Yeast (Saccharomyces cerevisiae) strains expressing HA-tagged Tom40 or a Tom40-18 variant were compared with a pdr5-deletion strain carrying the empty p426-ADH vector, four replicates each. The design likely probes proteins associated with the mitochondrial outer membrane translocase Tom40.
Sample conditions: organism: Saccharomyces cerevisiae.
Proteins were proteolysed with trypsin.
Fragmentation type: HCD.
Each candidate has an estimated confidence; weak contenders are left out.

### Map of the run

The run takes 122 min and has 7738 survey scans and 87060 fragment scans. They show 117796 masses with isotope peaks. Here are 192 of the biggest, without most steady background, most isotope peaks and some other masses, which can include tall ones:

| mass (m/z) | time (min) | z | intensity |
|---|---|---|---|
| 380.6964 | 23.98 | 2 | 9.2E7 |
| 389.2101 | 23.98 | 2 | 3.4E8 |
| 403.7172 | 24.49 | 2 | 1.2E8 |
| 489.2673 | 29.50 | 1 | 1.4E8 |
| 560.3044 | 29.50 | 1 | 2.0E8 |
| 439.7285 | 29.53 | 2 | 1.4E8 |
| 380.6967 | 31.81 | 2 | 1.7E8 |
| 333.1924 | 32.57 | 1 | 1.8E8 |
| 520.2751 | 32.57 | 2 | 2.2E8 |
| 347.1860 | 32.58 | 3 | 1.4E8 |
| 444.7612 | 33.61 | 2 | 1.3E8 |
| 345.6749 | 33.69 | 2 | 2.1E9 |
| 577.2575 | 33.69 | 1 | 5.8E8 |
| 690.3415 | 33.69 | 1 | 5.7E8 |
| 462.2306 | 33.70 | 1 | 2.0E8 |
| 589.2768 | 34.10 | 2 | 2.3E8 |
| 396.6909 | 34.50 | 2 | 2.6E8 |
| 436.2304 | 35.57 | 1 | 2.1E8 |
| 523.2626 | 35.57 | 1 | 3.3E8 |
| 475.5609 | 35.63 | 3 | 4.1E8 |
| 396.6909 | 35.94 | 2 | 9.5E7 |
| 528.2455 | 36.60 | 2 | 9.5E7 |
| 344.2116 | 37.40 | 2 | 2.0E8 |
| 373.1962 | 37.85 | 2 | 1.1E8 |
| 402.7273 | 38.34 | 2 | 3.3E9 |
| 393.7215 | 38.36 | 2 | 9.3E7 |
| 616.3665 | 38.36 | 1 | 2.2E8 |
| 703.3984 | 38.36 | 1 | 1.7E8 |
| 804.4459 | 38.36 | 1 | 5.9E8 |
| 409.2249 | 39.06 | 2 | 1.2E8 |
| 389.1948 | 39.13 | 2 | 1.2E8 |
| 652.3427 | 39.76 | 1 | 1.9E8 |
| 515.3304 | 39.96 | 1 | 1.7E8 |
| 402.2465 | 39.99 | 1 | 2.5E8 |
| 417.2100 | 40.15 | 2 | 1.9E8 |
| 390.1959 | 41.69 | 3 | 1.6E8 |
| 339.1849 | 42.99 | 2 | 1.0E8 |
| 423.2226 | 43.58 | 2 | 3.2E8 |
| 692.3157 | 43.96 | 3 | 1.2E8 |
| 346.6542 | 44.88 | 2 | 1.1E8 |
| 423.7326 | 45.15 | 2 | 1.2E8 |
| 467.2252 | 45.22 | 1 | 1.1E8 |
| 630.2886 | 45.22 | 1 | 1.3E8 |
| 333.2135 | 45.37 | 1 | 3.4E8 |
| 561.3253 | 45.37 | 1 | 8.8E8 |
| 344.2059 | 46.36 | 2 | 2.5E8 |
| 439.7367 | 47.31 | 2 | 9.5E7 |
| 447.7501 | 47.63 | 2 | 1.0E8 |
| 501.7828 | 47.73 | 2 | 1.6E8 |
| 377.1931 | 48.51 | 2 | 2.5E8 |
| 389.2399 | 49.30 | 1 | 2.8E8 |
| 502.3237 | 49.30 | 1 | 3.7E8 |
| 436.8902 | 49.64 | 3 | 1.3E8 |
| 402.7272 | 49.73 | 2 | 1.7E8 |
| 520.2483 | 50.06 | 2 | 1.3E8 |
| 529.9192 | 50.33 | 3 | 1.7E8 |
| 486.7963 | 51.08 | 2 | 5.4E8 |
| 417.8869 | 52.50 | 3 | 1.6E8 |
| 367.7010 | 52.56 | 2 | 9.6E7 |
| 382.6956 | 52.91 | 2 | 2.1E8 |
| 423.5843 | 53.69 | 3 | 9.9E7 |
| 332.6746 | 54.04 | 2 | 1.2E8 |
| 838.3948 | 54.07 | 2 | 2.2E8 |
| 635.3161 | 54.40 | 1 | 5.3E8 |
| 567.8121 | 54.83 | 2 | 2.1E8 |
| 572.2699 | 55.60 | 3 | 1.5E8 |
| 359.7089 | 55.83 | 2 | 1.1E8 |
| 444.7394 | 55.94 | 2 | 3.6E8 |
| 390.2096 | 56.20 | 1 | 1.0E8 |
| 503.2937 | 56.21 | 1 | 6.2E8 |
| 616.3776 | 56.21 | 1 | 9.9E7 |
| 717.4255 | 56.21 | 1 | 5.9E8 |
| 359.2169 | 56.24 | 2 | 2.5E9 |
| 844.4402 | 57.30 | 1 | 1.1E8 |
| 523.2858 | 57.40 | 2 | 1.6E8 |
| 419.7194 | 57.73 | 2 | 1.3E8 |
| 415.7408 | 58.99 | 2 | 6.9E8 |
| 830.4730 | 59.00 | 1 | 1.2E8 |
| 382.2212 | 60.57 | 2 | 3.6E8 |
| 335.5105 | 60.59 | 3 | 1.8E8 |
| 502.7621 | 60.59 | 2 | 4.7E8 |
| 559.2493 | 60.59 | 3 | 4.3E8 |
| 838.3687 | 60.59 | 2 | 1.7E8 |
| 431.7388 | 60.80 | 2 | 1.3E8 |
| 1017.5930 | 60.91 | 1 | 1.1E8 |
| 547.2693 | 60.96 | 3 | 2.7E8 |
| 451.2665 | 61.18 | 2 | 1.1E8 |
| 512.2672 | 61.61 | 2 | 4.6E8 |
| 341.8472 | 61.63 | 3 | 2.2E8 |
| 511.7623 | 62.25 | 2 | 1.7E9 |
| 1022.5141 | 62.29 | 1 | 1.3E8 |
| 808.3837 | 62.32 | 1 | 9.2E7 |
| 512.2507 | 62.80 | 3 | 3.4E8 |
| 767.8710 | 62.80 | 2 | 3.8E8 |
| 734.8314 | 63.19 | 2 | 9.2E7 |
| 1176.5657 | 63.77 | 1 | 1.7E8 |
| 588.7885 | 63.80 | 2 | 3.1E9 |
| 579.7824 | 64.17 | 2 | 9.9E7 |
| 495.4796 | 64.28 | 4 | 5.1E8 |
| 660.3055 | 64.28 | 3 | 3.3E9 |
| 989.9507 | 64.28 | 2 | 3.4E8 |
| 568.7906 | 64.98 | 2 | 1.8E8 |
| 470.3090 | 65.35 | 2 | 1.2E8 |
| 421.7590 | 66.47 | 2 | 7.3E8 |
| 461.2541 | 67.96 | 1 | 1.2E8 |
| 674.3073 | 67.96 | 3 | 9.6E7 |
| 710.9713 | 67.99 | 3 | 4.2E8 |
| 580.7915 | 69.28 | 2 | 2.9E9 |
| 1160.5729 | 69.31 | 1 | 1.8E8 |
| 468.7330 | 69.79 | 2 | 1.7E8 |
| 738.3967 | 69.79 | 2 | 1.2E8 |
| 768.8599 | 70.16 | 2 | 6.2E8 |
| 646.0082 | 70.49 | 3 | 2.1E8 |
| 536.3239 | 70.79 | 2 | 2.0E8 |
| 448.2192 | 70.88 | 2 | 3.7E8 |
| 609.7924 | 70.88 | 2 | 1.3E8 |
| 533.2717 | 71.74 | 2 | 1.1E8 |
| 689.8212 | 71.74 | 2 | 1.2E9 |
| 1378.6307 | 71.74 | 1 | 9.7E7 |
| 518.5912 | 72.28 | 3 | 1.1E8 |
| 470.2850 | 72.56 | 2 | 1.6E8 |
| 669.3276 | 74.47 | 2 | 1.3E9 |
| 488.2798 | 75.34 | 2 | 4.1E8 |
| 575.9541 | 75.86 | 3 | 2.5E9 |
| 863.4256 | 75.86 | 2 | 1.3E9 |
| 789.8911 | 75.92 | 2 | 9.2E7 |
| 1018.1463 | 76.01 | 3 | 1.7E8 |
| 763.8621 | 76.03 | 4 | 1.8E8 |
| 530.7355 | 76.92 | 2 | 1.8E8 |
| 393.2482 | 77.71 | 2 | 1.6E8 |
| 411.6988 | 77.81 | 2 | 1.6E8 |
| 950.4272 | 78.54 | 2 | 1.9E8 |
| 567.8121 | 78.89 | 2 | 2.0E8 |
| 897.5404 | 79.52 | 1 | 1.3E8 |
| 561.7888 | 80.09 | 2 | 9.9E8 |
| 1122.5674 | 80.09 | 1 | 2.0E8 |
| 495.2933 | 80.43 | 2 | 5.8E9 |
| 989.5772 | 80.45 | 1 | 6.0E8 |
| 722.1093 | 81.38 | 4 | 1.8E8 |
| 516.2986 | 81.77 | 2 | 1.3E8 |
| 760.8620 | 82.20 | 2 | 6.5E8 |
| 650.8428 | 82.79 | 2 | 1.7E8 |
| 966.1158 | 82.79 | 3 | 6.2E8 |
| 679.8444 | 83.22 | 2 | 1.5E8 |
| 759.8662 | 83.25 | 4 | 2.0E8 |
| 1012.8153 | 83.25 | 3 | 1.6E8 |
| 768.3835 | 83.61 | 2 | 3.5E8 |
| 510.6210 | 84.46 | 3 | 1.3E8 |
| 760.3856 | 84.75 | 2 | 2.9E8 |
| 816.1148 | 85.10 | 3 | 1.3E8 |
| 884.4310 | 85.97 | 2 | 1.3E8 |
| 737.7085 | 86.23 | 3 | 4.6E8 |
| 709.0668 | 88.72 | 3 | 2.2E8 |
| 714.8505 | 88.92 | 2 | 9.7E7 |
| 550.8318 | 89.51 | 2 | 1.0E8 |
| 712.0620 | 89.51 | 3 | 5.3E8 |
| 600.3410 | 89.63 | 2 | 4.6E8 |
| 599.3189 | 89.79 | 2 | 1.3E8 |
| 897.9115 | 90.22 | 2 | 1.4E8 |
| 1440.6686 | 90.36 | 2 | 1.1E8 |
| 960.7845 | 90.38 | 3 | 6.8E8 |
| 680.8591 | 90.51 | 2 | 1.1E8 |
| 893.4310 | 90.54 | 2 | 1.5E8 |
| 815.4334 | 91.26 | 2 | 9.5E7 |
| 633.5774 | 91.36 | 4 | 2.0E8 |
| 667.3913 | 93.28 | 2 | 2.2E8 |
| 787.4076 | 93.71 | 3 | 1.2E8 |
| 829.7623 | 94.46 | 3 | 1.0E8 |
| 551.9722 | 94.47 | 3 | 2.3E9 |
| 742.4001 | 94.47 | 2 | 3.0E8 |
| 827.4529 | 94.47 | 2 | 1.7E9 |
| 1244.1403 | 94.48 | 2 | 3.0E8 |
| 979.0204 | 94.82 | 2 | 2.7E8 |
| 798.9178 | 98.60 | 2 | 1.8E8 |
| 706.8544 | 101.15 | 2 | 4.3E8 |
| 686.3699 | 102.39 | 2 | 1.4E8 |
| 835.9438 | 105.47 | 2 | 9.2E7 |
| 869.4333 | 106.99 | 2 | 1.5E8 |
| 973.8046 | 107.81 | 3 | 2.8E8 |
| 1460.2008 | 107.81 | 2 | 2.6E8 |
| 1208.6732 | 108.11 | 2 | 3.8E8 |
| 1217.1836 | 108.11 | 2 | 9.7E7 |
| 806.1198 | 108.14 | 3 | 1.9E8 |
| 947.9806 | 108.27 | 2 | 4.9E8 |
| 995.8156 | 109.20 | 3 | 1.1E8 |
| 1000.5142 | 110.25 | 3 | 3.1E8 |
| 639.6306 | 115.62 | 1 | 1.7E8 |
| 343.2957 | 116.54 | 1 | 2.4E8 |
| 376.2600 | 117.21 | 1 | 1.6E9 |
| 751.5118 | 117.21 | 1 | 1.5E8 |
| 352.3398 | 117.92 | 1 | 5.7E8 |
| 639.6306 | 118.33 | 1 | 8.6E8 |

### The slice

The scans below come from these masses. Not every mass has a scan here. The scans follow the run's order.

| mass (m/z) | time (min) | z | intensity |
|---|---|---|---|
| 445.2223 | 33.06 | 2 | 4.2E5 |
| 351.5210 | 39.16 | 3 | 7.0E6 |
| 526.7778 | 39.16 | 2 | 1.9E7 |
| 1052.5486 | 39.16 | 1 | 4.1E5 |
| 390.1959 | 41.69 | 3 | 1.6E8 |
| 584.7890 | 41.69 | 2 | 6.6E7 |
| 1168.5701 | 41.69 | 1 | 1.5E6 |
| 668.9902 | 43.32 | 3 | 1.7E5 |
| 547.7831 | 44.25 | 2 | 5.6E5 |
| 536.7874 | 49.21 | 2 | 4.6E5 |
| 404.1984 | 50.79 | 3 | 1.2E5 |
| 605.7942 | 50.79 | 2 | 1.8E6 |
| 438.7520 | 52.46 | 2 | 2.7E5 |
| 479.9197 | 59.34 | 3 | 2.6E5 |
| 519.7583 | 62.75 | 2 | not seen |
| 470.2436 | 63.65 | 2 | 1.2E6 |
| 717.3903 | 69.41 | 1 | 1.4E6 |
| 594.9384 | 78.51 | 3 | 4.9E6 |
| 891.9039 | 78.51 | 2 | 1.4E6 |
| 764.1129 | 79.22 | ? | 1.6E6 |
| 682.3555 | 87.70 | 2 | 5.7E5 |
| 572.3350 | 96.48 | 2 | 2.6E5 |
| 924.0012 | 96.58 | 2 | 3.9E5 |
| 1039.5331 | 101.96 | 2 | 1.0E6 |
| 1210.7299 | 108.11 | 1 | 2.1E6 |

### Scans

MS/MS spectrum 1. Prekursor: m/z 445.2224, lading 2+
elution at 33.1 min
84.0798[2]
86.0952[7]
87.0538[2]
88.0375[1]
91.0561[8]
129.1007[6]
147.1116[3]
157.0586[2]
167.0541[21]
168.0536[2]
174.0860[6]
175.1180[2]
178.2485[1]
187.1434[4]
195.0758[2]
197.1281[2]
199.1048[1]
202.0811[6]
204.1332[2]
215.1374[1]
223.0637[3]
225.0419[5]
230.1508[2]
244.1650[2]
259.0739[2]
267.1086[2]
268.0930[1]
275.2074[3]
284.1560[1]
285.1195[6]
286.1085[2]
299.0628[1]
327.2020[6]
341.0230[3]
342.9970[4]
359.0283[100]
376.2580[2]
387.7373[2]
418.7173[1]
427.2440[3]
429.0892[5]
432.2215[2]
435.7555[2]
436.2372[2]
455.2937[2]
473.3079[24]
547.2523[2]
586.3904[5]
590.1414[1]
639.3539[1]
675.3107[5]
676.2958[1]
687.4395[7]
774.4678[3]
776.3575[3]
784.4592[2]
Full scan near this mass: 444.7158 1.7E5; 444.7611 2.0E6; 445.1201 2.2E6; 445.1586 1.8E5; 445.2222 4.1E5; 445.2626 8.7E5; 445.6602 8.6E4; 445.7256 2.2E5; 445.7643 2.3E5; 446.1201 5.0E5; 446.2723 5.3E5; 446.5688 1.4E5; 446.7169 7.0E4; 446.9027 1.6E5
Identified fragments:
175.1180 y1
432.2215 y3
547.2523 y4
675.3107 y5
776.3575 y6
215.1374 b2
197.1281 b2-18
187.1434 a2
86.0952 Imm-L/I
Possible sequences:
1. LTQDEQR	90%

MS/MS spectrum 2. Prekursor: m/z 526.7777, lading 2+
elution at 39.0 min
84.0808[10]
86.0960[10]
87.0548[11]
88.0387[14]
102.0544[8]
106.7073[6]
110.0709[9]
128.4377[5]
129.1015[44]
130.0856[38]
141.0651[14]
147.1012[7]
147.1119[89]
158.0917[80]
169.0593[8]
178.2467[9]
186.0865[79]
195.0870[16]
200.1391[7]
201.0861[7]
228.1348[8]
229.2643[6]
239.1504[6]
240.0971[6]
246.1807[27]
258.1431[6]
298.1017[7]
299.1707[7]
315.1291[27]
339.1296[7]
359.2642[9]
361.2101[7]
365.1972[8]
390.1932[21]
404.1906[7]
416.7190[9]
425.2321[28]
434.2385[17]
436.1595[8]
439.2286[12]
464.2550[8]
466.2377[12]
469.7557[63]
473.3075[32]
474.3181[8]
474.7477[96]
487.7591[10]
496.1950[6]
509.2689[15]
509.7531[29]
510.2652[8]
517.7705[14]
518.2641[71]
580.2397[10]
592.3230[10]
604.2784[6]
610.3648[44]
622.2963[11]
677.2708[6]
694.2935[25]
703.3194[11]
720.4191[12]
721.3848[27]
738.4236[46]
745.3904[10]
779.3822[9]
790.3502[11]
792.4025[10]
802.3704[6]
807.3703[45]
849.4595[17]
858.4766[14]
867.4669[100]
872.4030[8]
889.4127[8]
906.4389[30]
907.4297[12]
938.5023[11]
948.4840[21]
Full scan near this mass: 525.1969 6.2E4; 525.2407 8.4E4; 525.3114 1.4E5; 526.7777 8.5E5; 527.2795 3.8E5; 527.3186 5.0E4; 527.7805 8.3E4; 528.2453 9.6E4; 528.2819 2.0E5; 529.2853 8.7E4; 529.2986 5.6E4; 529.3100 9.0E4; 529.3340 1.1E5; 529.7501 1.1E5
Identified fragments:
147.1119 y1
246.1807 y2
359.2642 y3
473.3075 y4
610.3648 y5
738.4236 y6
867.4669 y7
434.2385 y7(2+)
938.5023 y8
469.7557 y8(2+)
186.0865 b2
315.1291 b3
580.2397 b5
694.2935 b6
807.3703 b7
404.1906 b7(2+)
906.4389 b8
129.1015 y1-18
130.0856 y1-17
849.4595 y7-18
425.2321 y7-18(2+)
169.0593 b2-17
298.1017 b3-17
790.3502 b7-17
889.4127 b8-17
87.0548 a1
158.0917 a2
779.3822 a7
517.7705 parent-18(2+)
518.2641 parent-17(2+)
200.1391 internal NL-28
201.0861 internal AE
228.1348 internal NL
84.0808 Imm-K-17
86.0960 Imm-L/I
102.0544 Imm-E
110.0709 Imm-H
Possible sequences:
1. NAEQHNLVK	99%

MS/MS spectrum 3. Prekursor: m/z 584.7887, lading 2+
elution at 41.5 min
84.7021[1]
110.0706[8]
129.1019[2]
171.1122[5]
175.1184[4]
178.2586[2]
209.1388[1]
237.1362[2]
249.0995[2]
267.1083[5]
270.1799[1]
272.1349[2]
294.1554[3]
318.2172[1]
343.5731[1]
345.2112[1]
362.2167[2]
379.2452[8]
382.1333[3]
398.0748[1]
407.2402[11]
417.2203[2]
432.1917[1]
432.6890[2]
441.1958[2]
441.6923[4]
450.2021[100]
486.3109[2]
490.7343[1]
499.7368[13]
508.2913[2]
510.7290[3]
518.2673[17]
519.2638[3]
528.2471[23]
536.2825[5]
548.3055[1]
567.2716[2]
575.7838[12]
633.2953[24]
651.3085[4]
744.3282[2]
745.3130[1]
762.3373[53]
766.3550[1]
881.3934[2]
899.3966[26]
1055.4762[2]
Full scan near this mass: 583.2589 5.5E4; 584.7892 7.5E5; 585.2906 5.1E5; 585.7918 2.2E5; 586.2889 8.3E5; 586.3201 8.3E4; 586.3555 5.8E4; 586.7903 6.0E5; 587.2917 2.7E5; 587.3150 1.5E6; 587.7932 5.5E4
Identified fragments:
175.1184 y1
417.2203 y3
518.2673 y4
633.2953 y5
762.3373 y6
899.3966 y7
450.2021 y7(2+)
499.7368 y8(2+)
1055.4762 y9
528.2471 y9(2+)
171.1122 b2
270.1799 b3
407.2402 b4
536.2825 b5
651.3085 b6
272.1349 y2-17
744.3282 y6-18
745.3130 y6-17
881.3934 y7-18
441.1958 y7-18(2+)
441.6923 y7-17(2+)
490.7343 y8-18(2+)
379.2452 a4
508.2913 a5
575.7838 parent-18(2+)
209.1388 internal VH-28
237.1362 internal VH
249.0995 internal HE-18
267.1083 internal HE
294.1554 internal GVH
382.1333 internal HED
110.0706 Imm-H
Possible sequences:
1. LGVHEDTQNR	99%

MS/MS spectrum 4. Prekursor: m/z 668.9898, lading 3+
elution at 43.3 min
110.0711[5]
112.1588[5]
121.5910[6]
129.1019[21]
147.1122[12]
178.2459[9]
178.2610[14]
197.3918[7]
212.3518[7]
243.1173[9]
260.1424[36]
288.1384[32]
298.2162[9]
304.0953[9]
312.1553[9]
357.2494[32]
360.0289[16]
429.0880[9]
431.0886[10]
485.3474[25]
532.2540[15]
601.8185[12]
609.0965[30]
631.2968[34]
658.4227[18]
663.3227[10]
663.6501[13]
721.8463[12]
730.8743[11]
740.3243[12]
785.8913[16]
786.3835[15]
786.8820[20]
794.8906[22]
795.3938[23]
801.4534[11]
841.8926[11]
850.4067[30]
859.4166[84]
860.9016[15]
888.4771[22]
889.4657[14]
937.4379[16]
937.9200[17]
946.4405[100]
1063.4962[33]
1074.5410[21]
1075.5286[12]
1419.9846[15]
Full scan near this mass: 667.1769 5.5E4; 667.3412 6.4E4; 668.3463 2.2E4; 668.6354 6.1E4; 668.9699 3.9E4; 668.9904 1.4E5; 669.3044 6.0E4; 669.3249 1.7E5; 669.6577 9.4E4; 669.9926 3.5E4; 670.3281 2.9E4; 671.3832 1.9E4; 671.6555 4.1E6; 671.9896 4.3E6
Identified fragments:
147.1122 y1
357.2494 y3
485.3474 y4
801.4534 y7
888.4771 y8
1074.5410 y10
601.8185 y11(2+)
730.8743 y13(2+)
794.8906 y14(2+)
859.4166 y15(2+)
946.4405 y16(2+)
631.2968 y16(3+)
288.1384 b2
129.1019 y1-18
721.8463 y13-18(2+)
785.8913 y14-18(2+)
786.3835 y14-17(2+)
850.4067 y15-18(2+)
937.4379 y16-18(2+)
937.9200 y16-17(2+)
260.1424 a2
663.3227 parent-17(3+)
304.0953 internal C[+71.0371]E
786.8820 y14-17(2+) iso1
795.3938 y14(2+) iso1
Possible sequences:
1. IC[+71.0371]EQEEKGESSNDKPLK	90%

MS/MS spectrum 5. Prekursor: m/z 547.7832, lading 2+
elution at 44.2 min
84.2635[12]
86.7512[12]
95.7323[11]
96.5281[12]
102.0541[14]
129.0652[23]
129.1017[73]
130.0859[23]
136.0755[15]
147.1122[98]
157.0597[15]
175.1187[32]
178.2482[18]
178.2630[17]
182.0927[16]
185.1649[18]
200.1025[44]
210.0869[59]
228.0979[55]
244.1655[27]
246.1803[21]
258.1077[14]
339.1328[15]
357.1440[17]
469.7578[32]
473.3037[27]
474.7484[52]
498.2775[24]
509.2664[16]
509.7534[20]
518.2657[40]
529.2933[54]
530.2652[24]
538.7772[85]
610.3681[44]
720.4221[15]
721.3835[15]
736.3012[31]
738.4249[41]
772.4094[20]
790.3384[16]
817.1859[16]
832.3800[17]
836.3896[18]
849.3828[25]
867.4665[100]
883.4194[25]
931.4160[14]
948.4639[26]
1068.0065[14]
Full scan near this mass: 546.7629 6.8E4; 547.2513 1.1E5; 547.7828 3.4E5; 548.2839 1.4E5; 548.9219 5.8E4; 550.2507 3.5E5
Relative to scan 2, this peptide measures about 42.01 Da heavier. Recurring here: that scan's y1, y2, y4, y5, y6, y7 and y8(2+). Shifted by that mass: that scan's b2 to 228.0979, b3 to 357.1440, b6 to 736.3012, b7 to 849.3828, b8 to 948.4639.
Identified fragments:
147.1122 y1
246.1803 y2
473.3037 y4
610.3681 y5
738.4249 y6
867.4665 y7
469.7578 y8(2+)
157.0597 b1
228.0979 b2
357.1440 b3
736.3012 b6
849.3828 b7
948.4639 b8
129.1017 y1-18
130.0859 y1-17
210.0869 b2-18
339.1328 b3-18
931.4160 b8-17
129.0652 a1
200.1025 a2
538.7772 parent-18(2+)
258.1077 internal EQ
102.0541 Imm-E
Possible sequences:
1. (+42.01)-NAEQHNLVK	85%
2. other	15%

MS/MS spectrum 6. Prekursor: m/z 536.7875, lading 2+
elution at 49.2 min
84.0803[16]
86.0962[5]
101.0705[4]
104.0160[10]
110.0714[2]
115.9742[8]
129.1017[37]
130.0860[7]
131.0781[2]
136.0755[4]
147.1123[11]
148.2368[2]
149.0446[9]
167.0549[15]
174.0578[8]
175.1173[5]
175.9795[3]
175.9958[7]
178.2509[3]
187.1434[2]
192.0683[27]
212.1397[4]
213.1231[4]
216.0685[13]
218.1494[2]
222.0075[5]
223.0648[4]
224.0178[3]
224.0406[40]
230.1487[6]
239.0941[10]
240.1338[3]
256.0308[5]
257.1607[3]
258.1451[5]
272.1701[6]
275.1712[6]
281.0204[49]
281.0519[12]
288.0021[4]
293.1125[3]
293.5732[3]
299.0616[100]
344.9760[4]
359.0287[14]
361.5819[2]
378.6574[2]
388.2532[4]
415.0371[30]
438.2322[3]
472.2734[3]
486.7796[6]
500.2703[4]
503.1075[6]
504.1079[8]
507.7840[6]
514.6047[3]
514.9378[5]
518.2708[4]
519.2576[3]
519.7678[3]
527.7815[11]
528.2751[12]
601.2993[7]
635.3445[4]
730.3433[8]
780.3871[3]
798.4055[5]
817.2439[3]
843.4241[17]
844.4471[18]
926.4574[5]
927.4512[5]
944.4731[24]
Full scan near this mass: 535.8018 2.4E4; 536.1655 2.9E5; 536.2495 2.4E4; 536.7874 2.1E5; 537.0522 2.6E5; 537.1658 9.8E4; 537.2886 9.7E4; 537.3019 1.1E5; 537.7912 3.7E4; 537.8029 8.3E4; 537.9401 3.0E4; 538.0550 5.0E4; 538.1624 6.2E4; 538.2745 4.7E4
Identified fragments:
147.1123 y1
275.1712 y2
438.2322 y3
601.2993 y4
730.3433 y5
843.4241 y6
944.4731 y7
230.1487 b2
472.2734 b4
635.3445 b5
798.4055 b6
926.4574 b7
129.1017 y1-18
130.0860 y1-17
257.1607 y2-18
258.1451 y2-17
927.4512 y7-17
212.1397 b2-18
213.1231 b2-17
780.3871 b6-18
527.7815 parent-18(2+)
528.2751 parent-17(2+)
84.0803 Imm-K-17
86.0962 Imm-L/I
101.0705 Imm-Q
136.0755 Imm-Y
Possible sequences:
1. KTIEYYQK	99%

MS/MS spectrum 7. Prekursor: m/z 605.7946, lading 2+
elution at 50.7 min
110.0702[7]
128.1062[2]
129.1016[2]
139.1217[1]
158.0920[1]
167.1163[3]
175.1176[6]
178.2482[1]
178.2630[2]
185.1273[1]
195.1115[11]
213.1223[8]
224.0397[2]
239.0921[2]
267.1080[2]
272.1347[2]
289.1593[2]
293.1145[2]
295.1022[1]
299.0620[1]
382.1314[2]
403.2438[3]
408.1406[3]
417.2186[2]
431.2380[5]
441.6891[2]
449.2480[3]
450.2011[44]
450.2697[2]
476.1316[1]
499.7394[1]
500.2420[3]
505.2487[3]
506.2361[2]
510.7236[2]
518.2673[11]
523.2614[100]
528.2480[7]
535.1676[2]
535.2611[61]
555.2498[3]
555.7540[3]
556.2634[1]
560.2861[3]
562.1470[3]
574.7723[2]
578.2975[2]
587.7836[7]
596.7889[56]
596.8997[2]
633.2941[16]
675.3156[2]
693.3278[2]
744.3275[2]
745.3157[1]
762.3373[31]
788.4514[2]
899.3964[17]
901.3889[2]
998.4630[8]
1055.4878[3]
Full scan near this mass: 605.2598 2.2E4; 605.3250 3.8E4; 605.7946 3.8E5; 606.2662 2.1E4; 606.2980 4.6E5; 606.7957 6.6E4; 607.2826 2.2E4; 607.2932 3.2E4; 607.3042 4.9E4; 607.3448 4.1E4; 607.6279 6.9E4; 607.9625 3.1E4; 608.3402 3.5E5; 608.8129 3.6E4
Compared with scan 3, this peptide measures about 42.01 Da heavier. Recurring here: scan 3's y4, y5, y6, y7, y7(2+), y8(2+), y9 and y9(2+). Moved by the same mass: scan 3's b2 to 213.1223, b4 to 449.2480, b5 to 578.2975, b6 to 693.3278.
Identified fragments:
175.1176 y1
289.1593 y2
417.2186 y3
518.2673 y4
633.2941 y5
762.3373 y6
899.3964 y7
450.2011 y7(2+)
998.4630 y8
499.7394 y8(2+)
1055.4878 y9
528.2480 y9(2+)
213.1223 b2
449.2480 b4
578.2975 b5
693.3278 b6
158.0920 y1-17
272.1347 y2-17
744.3275 y6-18
745.3157 y6-17
441.6891 y7-17(2+)
195.1115 b2-18
431.2380 b4-18
560.2861 b5-18
675.3156 b6-18
128.1062 a1
185.1273 a2
596.7889 parent-18(2+)
267.1080 internal HE
110.0702 Imm-H
Possible sequences:
1. (+42.01)-LGVHEDTQNR	85%
2. other	15%

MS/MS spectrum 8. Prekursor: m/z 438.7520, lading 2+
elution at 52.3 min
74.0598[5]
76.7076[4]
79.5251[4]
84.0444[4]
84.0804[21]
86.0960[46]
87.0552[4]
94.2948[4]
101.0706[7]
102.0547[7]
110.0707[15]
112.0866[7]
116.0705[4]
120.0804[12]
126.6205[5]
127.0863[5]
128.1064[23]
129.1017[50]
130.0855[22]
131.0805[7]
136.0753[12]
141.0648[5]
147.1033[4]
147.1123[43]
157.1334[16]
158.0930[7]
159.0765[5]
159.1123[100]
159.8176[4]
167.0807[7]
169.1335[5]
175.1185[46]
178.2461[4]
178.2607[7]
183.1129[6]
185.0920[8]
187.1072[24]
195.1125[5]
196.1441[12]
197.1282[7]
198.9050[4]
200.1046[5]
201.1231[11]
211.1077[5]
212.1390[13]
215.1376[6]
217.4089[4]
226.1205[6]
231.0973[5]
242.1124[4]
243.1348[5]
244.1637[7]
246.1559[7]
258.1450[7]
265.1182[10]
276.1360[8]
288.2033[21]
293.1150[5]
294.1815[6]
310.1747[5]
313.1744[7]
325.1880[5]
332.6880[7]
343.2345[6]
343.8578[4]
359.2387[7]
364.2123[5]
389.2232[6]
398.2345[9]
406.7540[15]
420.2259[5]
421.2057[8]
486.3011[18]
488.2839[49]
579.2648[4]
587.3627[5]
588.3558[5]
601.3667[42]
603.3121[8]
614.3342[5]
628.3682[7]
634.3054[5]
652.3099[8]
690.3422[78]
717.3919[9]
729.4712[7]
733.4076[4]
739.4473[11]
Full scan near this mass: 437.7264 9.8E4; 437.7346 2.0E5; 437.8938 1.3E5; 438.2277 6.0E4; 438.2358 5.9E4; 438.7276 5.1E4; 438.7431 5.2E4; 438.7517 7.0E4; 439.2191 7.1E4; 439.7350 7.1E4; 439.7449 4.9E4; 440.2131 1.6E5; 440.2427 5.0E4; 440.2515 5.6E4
Identified fragments:
175.1185 y1
246.1559 y2
359.2387 y3
488.2839 y4
601.3667 y5
729.4712 y6
276.1360 b2
389.2232 b3
158.0930 y1-17
212.1390 b2-64
406.7540 parent-64(2+)
84.0444 Imm-E-18
84.0804 Imm-K-17
86.0960 Imm-L/I
102.0547 Imm-E
112.0866 Imm-R-17
Possible sequences:
1. M(+15.99)KLELAR	99%

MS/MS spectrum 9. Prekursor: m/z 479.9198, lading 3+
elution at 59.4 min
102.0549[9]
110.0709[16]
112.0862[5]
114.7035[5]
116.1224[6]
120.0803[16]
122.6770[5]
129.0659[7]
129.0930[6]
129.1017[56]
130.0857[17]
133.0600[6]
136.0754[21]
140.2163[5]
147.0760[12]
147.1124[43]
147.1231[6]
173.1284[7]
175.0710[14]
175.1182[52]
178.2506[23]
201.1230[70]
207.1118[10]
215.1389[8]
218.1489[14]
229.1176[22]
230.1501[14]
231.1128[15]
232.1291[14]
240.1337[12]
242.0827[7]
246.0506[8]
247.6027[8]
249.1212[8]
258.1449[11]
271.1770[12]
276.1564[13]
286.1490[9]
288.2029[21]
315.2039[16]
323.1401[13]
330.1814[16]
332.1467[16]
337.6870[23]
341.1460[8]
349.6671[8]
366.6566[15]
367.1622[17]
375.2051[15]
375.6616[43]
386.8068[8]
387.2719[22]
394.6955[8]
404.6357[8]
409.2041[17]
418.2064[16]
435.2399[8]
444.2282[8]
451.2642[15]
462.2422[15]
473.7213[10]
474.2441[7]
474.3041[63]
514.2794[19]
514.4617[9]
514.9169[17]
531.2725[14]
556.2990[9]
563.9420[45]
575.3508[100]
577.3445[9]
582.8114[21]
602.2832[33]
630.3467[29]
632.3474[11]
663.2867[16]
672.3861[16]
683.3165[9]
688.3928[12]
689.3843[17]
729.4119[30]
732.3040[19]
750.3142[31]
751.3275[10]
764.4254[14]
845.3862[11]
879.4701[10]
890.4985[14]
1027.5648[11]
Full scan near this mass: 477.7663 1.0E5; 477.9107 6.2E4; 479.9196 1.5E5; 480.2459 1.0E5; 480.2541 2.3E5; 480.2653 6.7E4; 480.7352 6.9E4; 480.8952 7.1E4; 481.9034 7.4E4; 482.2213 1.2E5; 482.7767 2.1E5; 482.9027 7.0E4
Identified fragments:
175.1182 y1
288.2029 y2
387.2719 y3
474.3041 y4
575.3508 y5
890.4985 y8
1027.5648 y9
514.2794 y9(2+)
582.8114 y10(2+)
632.3474 y11(2+)
175.0710 b2
663.2867 b6
332.1467 b6(2+)
750.3142 b7
375.6616 b7(2+)
271.1770 y2-17
323.1401 b6-18(2+)
732.3040 b7-18
366.6566 b7-18(2+)
845.3862 b8-18
473.7213 b9-18(2+)
147.0760 a2
474.2441 parent-17(3+)
110.0709 Imm-H
112.0862 Imm-R-17
Possible sequences:
1. SSVHHDSLTSVIR	99%

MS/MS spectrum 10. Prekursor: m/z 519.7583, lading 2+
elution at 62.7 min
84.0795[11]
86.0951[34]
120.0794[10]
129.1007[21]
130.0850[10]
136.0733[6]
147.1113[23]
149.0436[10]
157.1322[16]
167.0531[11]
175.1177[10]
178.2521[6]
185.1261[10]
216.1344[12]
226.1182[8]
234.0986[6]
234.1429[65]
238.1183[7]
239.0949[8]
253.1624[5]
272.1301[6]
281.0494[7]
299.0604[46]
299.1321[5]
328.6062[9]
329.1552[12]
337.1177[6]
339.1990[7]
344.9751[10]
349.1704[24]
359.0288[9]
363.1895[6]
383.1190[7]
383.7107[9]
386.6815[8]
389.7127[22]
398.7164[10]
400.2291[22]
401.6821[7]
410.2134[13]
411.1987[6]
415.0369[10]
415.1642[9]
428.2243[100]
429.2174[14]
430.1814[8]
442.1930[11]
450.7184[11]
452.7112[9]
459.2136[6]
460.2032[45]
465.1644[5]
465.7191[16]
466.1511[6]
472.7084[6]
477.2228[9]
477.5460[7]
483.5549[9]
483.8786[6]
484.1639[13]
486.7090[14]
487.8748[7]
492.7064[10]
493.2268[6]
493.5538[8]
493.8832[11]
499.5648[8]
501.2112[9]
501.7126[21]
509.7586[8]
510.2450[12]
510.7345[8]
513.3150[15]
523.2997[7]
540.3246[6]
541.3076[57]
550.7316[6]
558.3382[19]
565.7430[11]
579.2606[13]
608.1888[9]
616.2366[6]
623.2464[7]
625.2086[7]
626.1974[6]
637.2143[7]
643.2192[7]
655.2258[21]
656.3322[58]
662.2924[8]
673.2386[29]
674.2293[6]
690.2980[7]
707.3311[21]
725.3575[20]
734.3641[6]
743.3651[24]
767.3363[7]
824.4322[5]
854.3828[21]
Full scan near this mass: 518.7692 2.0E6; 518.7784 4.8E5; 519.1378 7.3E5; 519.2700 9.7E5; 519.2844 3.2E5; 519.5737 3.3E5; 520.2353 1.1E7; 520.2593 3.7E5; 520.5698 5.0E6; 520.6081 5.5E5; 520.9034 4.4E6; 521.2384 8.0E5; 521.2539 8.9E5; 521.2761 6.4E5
Identified fragments:
147.1113 y1
363.1895 y3
579.2606 y5
707.3311 y6
854.3828 y7
185.1261 b2
129.1007 y1-18
130.0850 y1-17
690.2980 y6-17
157.1322 a2
84.0795 Imm-K-17
86.0951 Imm-L/I
120.0794 Imm-F
Possible sequences:
1. ALFQSESEK	90%

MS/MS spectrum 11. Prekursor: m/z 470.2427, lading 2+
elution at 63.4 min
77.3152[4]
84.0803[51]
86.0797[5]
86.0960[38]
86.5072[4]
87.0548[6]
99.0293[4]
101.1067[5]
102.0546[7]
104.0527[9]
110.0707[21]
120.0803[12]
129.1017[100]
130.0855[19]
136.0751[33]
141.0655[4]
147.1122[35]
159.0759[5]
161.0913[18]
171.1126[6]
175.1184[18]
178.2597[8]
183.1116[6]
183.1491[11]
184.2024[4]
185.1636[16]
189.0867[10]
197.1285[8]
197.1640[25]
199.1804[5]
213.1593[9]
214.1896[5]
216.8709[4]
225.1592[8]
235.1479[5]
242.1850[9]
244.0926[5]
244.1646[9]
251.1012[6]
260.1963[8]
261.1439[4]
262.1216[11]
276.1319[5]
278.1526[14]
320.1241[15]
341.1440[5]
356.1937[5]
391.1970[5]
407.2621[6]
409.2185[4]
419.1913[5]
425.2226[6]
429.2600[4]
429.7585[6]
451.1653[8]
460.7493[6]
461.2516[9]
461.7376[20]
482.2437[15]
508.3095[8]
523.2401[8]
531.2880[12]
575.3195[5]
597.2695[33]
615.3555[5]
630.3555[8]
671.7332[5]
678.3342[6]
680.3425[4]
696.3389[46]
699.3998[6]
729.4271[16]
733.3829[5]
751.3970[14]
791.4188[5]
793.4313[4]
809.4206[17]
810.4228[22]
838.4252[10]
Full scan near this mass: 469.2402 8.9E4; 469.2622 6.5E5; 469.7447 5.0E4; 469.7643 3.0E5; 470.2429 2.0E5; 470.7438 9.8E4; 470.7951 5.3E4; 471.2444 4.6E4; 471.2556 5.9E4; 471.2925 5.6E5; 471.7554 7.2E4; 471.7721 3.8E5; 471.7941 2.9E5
Identified fragments:
147.1122 y1
260.1963 y2
407.2621 y3
508.3095 y4
751.3970 y6
838.4252 y7
189.0867 b2
129.1017 y1-18
130.0855 y1-17
242.1850 y2-18
733.3829 y6-18
161.0913 a2
84.0803 Imm-K-17
86.0960 Imm-L/I
87.0548 Imm-N
101.1067 Imm-K
102.0546 Imm-E
120.0803 Imm-F
Possible sequences:
1. TSNETFLK	99%

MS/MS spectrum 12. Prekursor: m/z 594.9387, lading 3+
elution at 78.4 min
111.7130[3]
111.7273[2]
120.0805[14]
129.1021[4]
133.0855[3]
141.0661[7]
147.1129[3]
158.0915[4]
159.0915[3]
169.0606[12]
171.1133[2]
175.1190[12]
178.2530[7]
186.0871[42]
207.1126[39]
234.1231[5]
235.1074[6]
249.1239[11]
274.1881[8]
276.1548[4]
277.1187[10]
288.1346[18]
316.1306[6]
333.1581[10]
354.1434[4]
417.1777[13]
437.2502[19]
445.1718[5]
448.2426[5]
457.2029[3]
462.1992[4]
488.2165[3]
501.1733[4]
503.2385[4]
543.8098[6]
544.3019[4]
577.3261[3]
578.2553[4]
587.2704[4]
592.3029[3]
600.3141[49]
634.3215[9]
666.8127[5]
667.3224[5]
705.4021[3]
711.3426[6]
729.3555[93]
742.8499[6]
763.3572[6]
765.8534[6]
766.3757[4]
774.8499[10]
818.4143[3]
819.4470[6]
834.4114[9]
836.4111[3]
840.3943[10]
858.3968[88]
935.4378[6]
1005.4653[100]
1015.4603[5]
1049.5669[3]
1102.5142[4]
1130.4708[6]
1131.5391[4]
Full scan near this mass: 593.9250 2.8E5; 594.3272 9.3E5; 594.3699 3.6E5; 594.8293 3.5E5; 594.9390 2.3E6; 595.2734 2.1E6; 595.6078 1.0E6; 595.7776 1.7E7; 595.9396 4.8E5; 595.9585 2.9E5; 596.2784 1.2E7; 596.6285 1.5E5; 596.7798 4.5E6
Identified fragments:
147.1129 y1
276.1548 y2
448.2426 y4
634.3215 y5
763.3572 y6
834.4114 y7
935.4378 y8
666.8127 y11(2+)
774.8499 y13(2+)
235.1074 b2
129.1021 y1-18
742.8499 y13-64(2+)
765.8534 y13-18(2+)
207.1126 a2
120.0805 Imm-F
159.0915 Imm-W
Possible sequences:
1. SFTDHM(+15.99)LTAEWTAEK	99%
Likely co-fragmented peptide: ANFEEYYVR, 2+, precursor 595.78. Ions: y1 175.1190, b2 186.0871, y2 274.1881, b3 333.1581, y3 437.2502, b4 462.1992, y4 600.3141, y5 729.3555, y6 858.3968, y7 1005.4653

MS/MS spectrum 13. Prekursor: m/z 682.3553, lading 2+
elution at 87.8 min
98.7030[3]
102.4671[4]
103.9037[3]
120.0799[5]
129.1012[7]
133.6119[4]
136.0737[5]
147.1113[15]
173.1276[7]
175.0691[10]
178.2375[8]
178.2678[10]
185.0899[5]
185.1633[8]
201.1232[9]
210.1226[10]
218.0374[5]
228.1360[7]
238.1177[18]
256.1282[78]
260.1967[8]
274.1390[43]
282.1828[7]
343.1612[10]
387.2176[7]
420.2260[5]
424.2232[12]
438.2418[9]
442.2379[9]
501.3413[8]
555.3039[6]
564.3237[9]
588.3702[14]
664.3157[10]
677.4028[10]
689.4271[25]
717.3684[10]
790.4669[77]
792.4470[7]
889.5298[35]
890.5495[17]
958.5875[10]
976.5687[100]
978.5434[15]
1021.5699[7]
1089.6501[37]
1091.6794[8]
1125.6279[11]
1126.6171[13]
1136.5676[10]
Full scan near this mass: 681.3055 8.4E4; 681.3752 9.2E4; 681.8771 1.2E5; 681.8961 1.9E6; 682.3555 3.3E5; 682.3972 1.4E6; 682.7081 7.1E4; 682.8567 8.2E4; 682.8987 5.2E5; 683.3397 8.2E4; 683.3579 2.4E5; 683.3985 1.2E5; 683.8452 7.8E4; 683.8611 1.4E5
Identified fragments:
147.1113 y1
564.3237 y5
677.4028 y6
790.4669 y7
1021.5699 y9
1136.5676 y10
228.1360 b2
343.1612 b3
129.1012 y1-18
210.1226 b2-18
120.0799 Imm-F
Possible sequences:
1. LNDGC[+71.0371]IIGFNVK	90%
Likely co-fragmented peptide: SSVLSVTTSQLIK, 2+, precursor 681.90. Ions: y2 260.1967, b3 274.1390, y4 501.3413, y5 588.3702, y9 976.5687, y10 1089.6501

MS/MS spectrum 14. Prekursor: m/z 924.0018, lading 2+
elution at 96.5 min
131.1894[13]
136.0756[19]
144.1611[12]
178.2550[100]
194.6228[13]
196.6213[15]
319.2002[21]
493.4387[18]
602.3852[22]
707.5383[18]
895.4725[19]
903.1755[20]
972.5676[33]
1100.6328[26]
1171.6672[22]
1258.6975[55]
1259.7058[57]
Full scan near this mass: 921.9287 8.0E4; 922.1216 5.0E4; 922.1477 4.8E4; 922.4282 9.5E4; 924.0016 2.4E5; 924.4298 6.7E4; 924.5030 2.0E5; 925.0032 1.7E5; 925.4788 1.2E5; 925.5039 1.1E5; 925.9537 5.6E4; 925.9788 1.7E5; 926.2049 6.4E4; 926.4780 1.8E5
Identified fragments:
319.2002 y3
602.3852 y6
972.5676 y10
1100.6328 y11
1171.6672 y12
1258.6975 y13
1259.7058 y13 iso1
Possible sequences:
1. AVSSMISAQVAAEGLIATK	90%

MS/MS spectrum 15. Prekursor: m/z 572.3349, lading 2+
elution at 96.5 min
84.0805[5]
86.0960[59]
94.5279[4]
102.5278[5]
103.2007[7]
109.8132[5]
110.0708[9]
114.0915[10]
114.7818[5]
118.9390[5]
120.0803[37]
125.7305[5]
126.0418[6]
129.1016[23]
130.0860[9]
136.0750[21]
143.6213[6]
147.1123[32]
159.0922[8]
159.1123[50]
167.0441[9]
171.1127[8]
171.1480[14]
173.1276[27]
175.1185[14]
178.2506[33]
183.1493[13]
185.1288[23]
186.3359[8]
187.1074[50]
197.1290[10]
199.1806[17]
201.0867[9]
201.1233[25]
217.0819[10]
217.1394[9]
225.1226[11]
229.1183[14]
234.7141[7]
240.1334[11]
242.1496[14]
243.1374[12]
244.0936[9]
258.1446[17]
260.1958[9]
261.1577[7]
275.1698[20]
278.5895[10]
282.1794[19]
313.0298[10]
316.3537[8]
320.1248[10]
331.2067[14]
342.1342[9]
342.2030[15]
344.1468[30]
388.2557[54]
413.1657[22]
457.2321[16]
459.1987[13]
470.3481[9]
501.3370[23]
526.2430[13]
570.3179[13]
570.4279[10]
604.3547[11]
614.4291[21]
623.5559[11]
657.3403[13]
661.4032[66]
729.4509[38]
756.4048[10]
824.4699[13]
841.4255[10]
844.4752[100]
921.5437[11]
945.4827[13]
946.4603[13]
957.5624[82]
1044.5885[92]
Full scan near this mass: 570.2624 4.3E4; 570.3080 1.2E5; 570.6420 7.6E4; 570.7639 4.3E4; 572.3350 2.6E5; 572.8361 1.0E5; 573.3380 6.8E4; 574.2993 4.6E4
Identified fragments:
147.1123 y1
275.1698 y2
388.2557 y3
501.3370 y4
614.4291 y5
729.4509 y6
844.4752 y7
957.5624 y8
1044.5885 y9
187.1074 b2
756.4048 b7
129.1016 y1-18
130.0860 y1-17
258.1446 y2-17
282.1794 b3-18
159.1123 a2
173.1276 internal SL-28
201.1233 internal SL
229.1183 internal LD
242.1496 internal LQ
342.2030 internal DLI
344.1468 internal LDD
84.0805 Imm-K-17
86.0960 Imm-L/I
Possible sequences:
1. VSLDDLILQK	99%

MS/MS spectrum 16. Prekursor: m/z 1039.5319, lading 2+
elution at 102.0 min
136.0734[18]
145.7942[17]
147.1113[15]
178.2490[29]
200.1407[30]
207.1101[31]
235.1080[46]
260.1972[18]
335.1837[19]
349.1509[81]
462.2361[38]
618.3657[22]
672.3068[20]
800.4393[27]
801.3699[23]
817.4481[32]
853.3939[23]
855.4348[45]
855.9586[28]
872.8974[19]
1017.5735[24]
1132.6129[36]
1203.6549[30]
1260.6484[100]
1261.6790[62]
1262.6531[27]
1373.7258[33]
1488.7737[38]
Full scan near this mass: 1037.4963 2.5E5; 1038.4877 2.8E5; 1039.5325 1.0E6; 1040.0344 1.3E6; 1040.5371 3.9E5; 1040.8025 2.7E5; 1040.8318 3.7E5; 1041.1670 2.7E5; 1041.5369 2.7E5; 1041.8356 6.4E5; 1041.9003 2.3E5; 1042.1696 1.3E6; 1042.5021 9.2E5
Identified fragments:
147.1113 y1
260.1972 y2
618.3657 y5
817.4481 y7
1017.5735 y9
1132.6129 y10
1203.6549 y11
1260.6484 y12
1373.7258 y13
1488.7737 y14
235.1080 b2
349.1509 b3
462.2361 b4
800.4393 y7-17
801.3699 b7-17
207.1101 a2
136.0734 Imm-Y
Possible sequences:
1. AYNLQDLGADTVQANLMLK	99%

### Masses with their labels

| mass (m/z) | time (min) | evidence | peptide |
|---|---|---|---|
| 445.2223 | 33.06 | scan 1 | LTQDEQR |
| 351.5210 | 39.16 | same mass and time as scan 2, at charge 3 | NAEQHNLVK |
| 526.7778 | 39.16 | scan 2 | NAEQHNLVK |
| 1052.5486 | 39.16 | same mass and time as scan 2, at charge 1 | NAEQHNLVK |
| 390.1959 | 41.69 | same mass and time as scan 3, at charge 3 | LGVHEDTQNR |
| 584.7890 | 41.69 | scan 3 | LGVHEDTQNR |
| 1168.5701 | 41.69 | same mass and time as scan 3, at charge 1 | LGVHEDTQNR |
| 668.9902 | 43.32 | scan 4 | IC[+71.0371]EQEEKGESSNDKPLK |
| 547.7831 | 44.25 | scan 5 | (+42.01)-NAEQHNLVK |
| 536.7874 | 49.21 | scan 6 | KTIEYYQK |
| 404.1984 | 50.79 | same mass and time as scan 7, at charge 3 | (+42.01)-LGVHEDTQNR |
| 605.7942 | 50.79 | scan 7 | (+42.01)-LGVHEDTQNR |
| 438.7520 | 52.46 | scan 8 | M(+15.99)KLELAR |
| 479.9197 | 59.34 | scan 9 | SSVHHDSLTSVIR |
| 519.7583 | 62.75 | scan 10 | ALFQSESEK |
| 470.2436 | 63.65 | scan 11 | TSNETFLK |
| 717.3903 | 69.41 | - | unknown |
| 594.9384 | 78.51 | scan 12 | SFTDHM(+15.99)LTAEWTAEK |
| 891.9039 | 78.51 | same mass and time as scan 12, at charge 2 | SFTDHM(+15.99)LTAEWTAEK |
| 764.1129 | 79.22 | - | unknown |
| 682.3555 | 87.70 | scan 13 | LNDGC[+71.0371]IIGFNVK |
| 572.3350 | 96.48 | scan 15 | VSLDDLILQK |
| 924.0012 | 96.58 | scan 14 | AVSSMISAQVAAEGLIATK |
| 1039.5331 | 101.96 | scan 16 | AYNLQDLGADTVQANLMLK |
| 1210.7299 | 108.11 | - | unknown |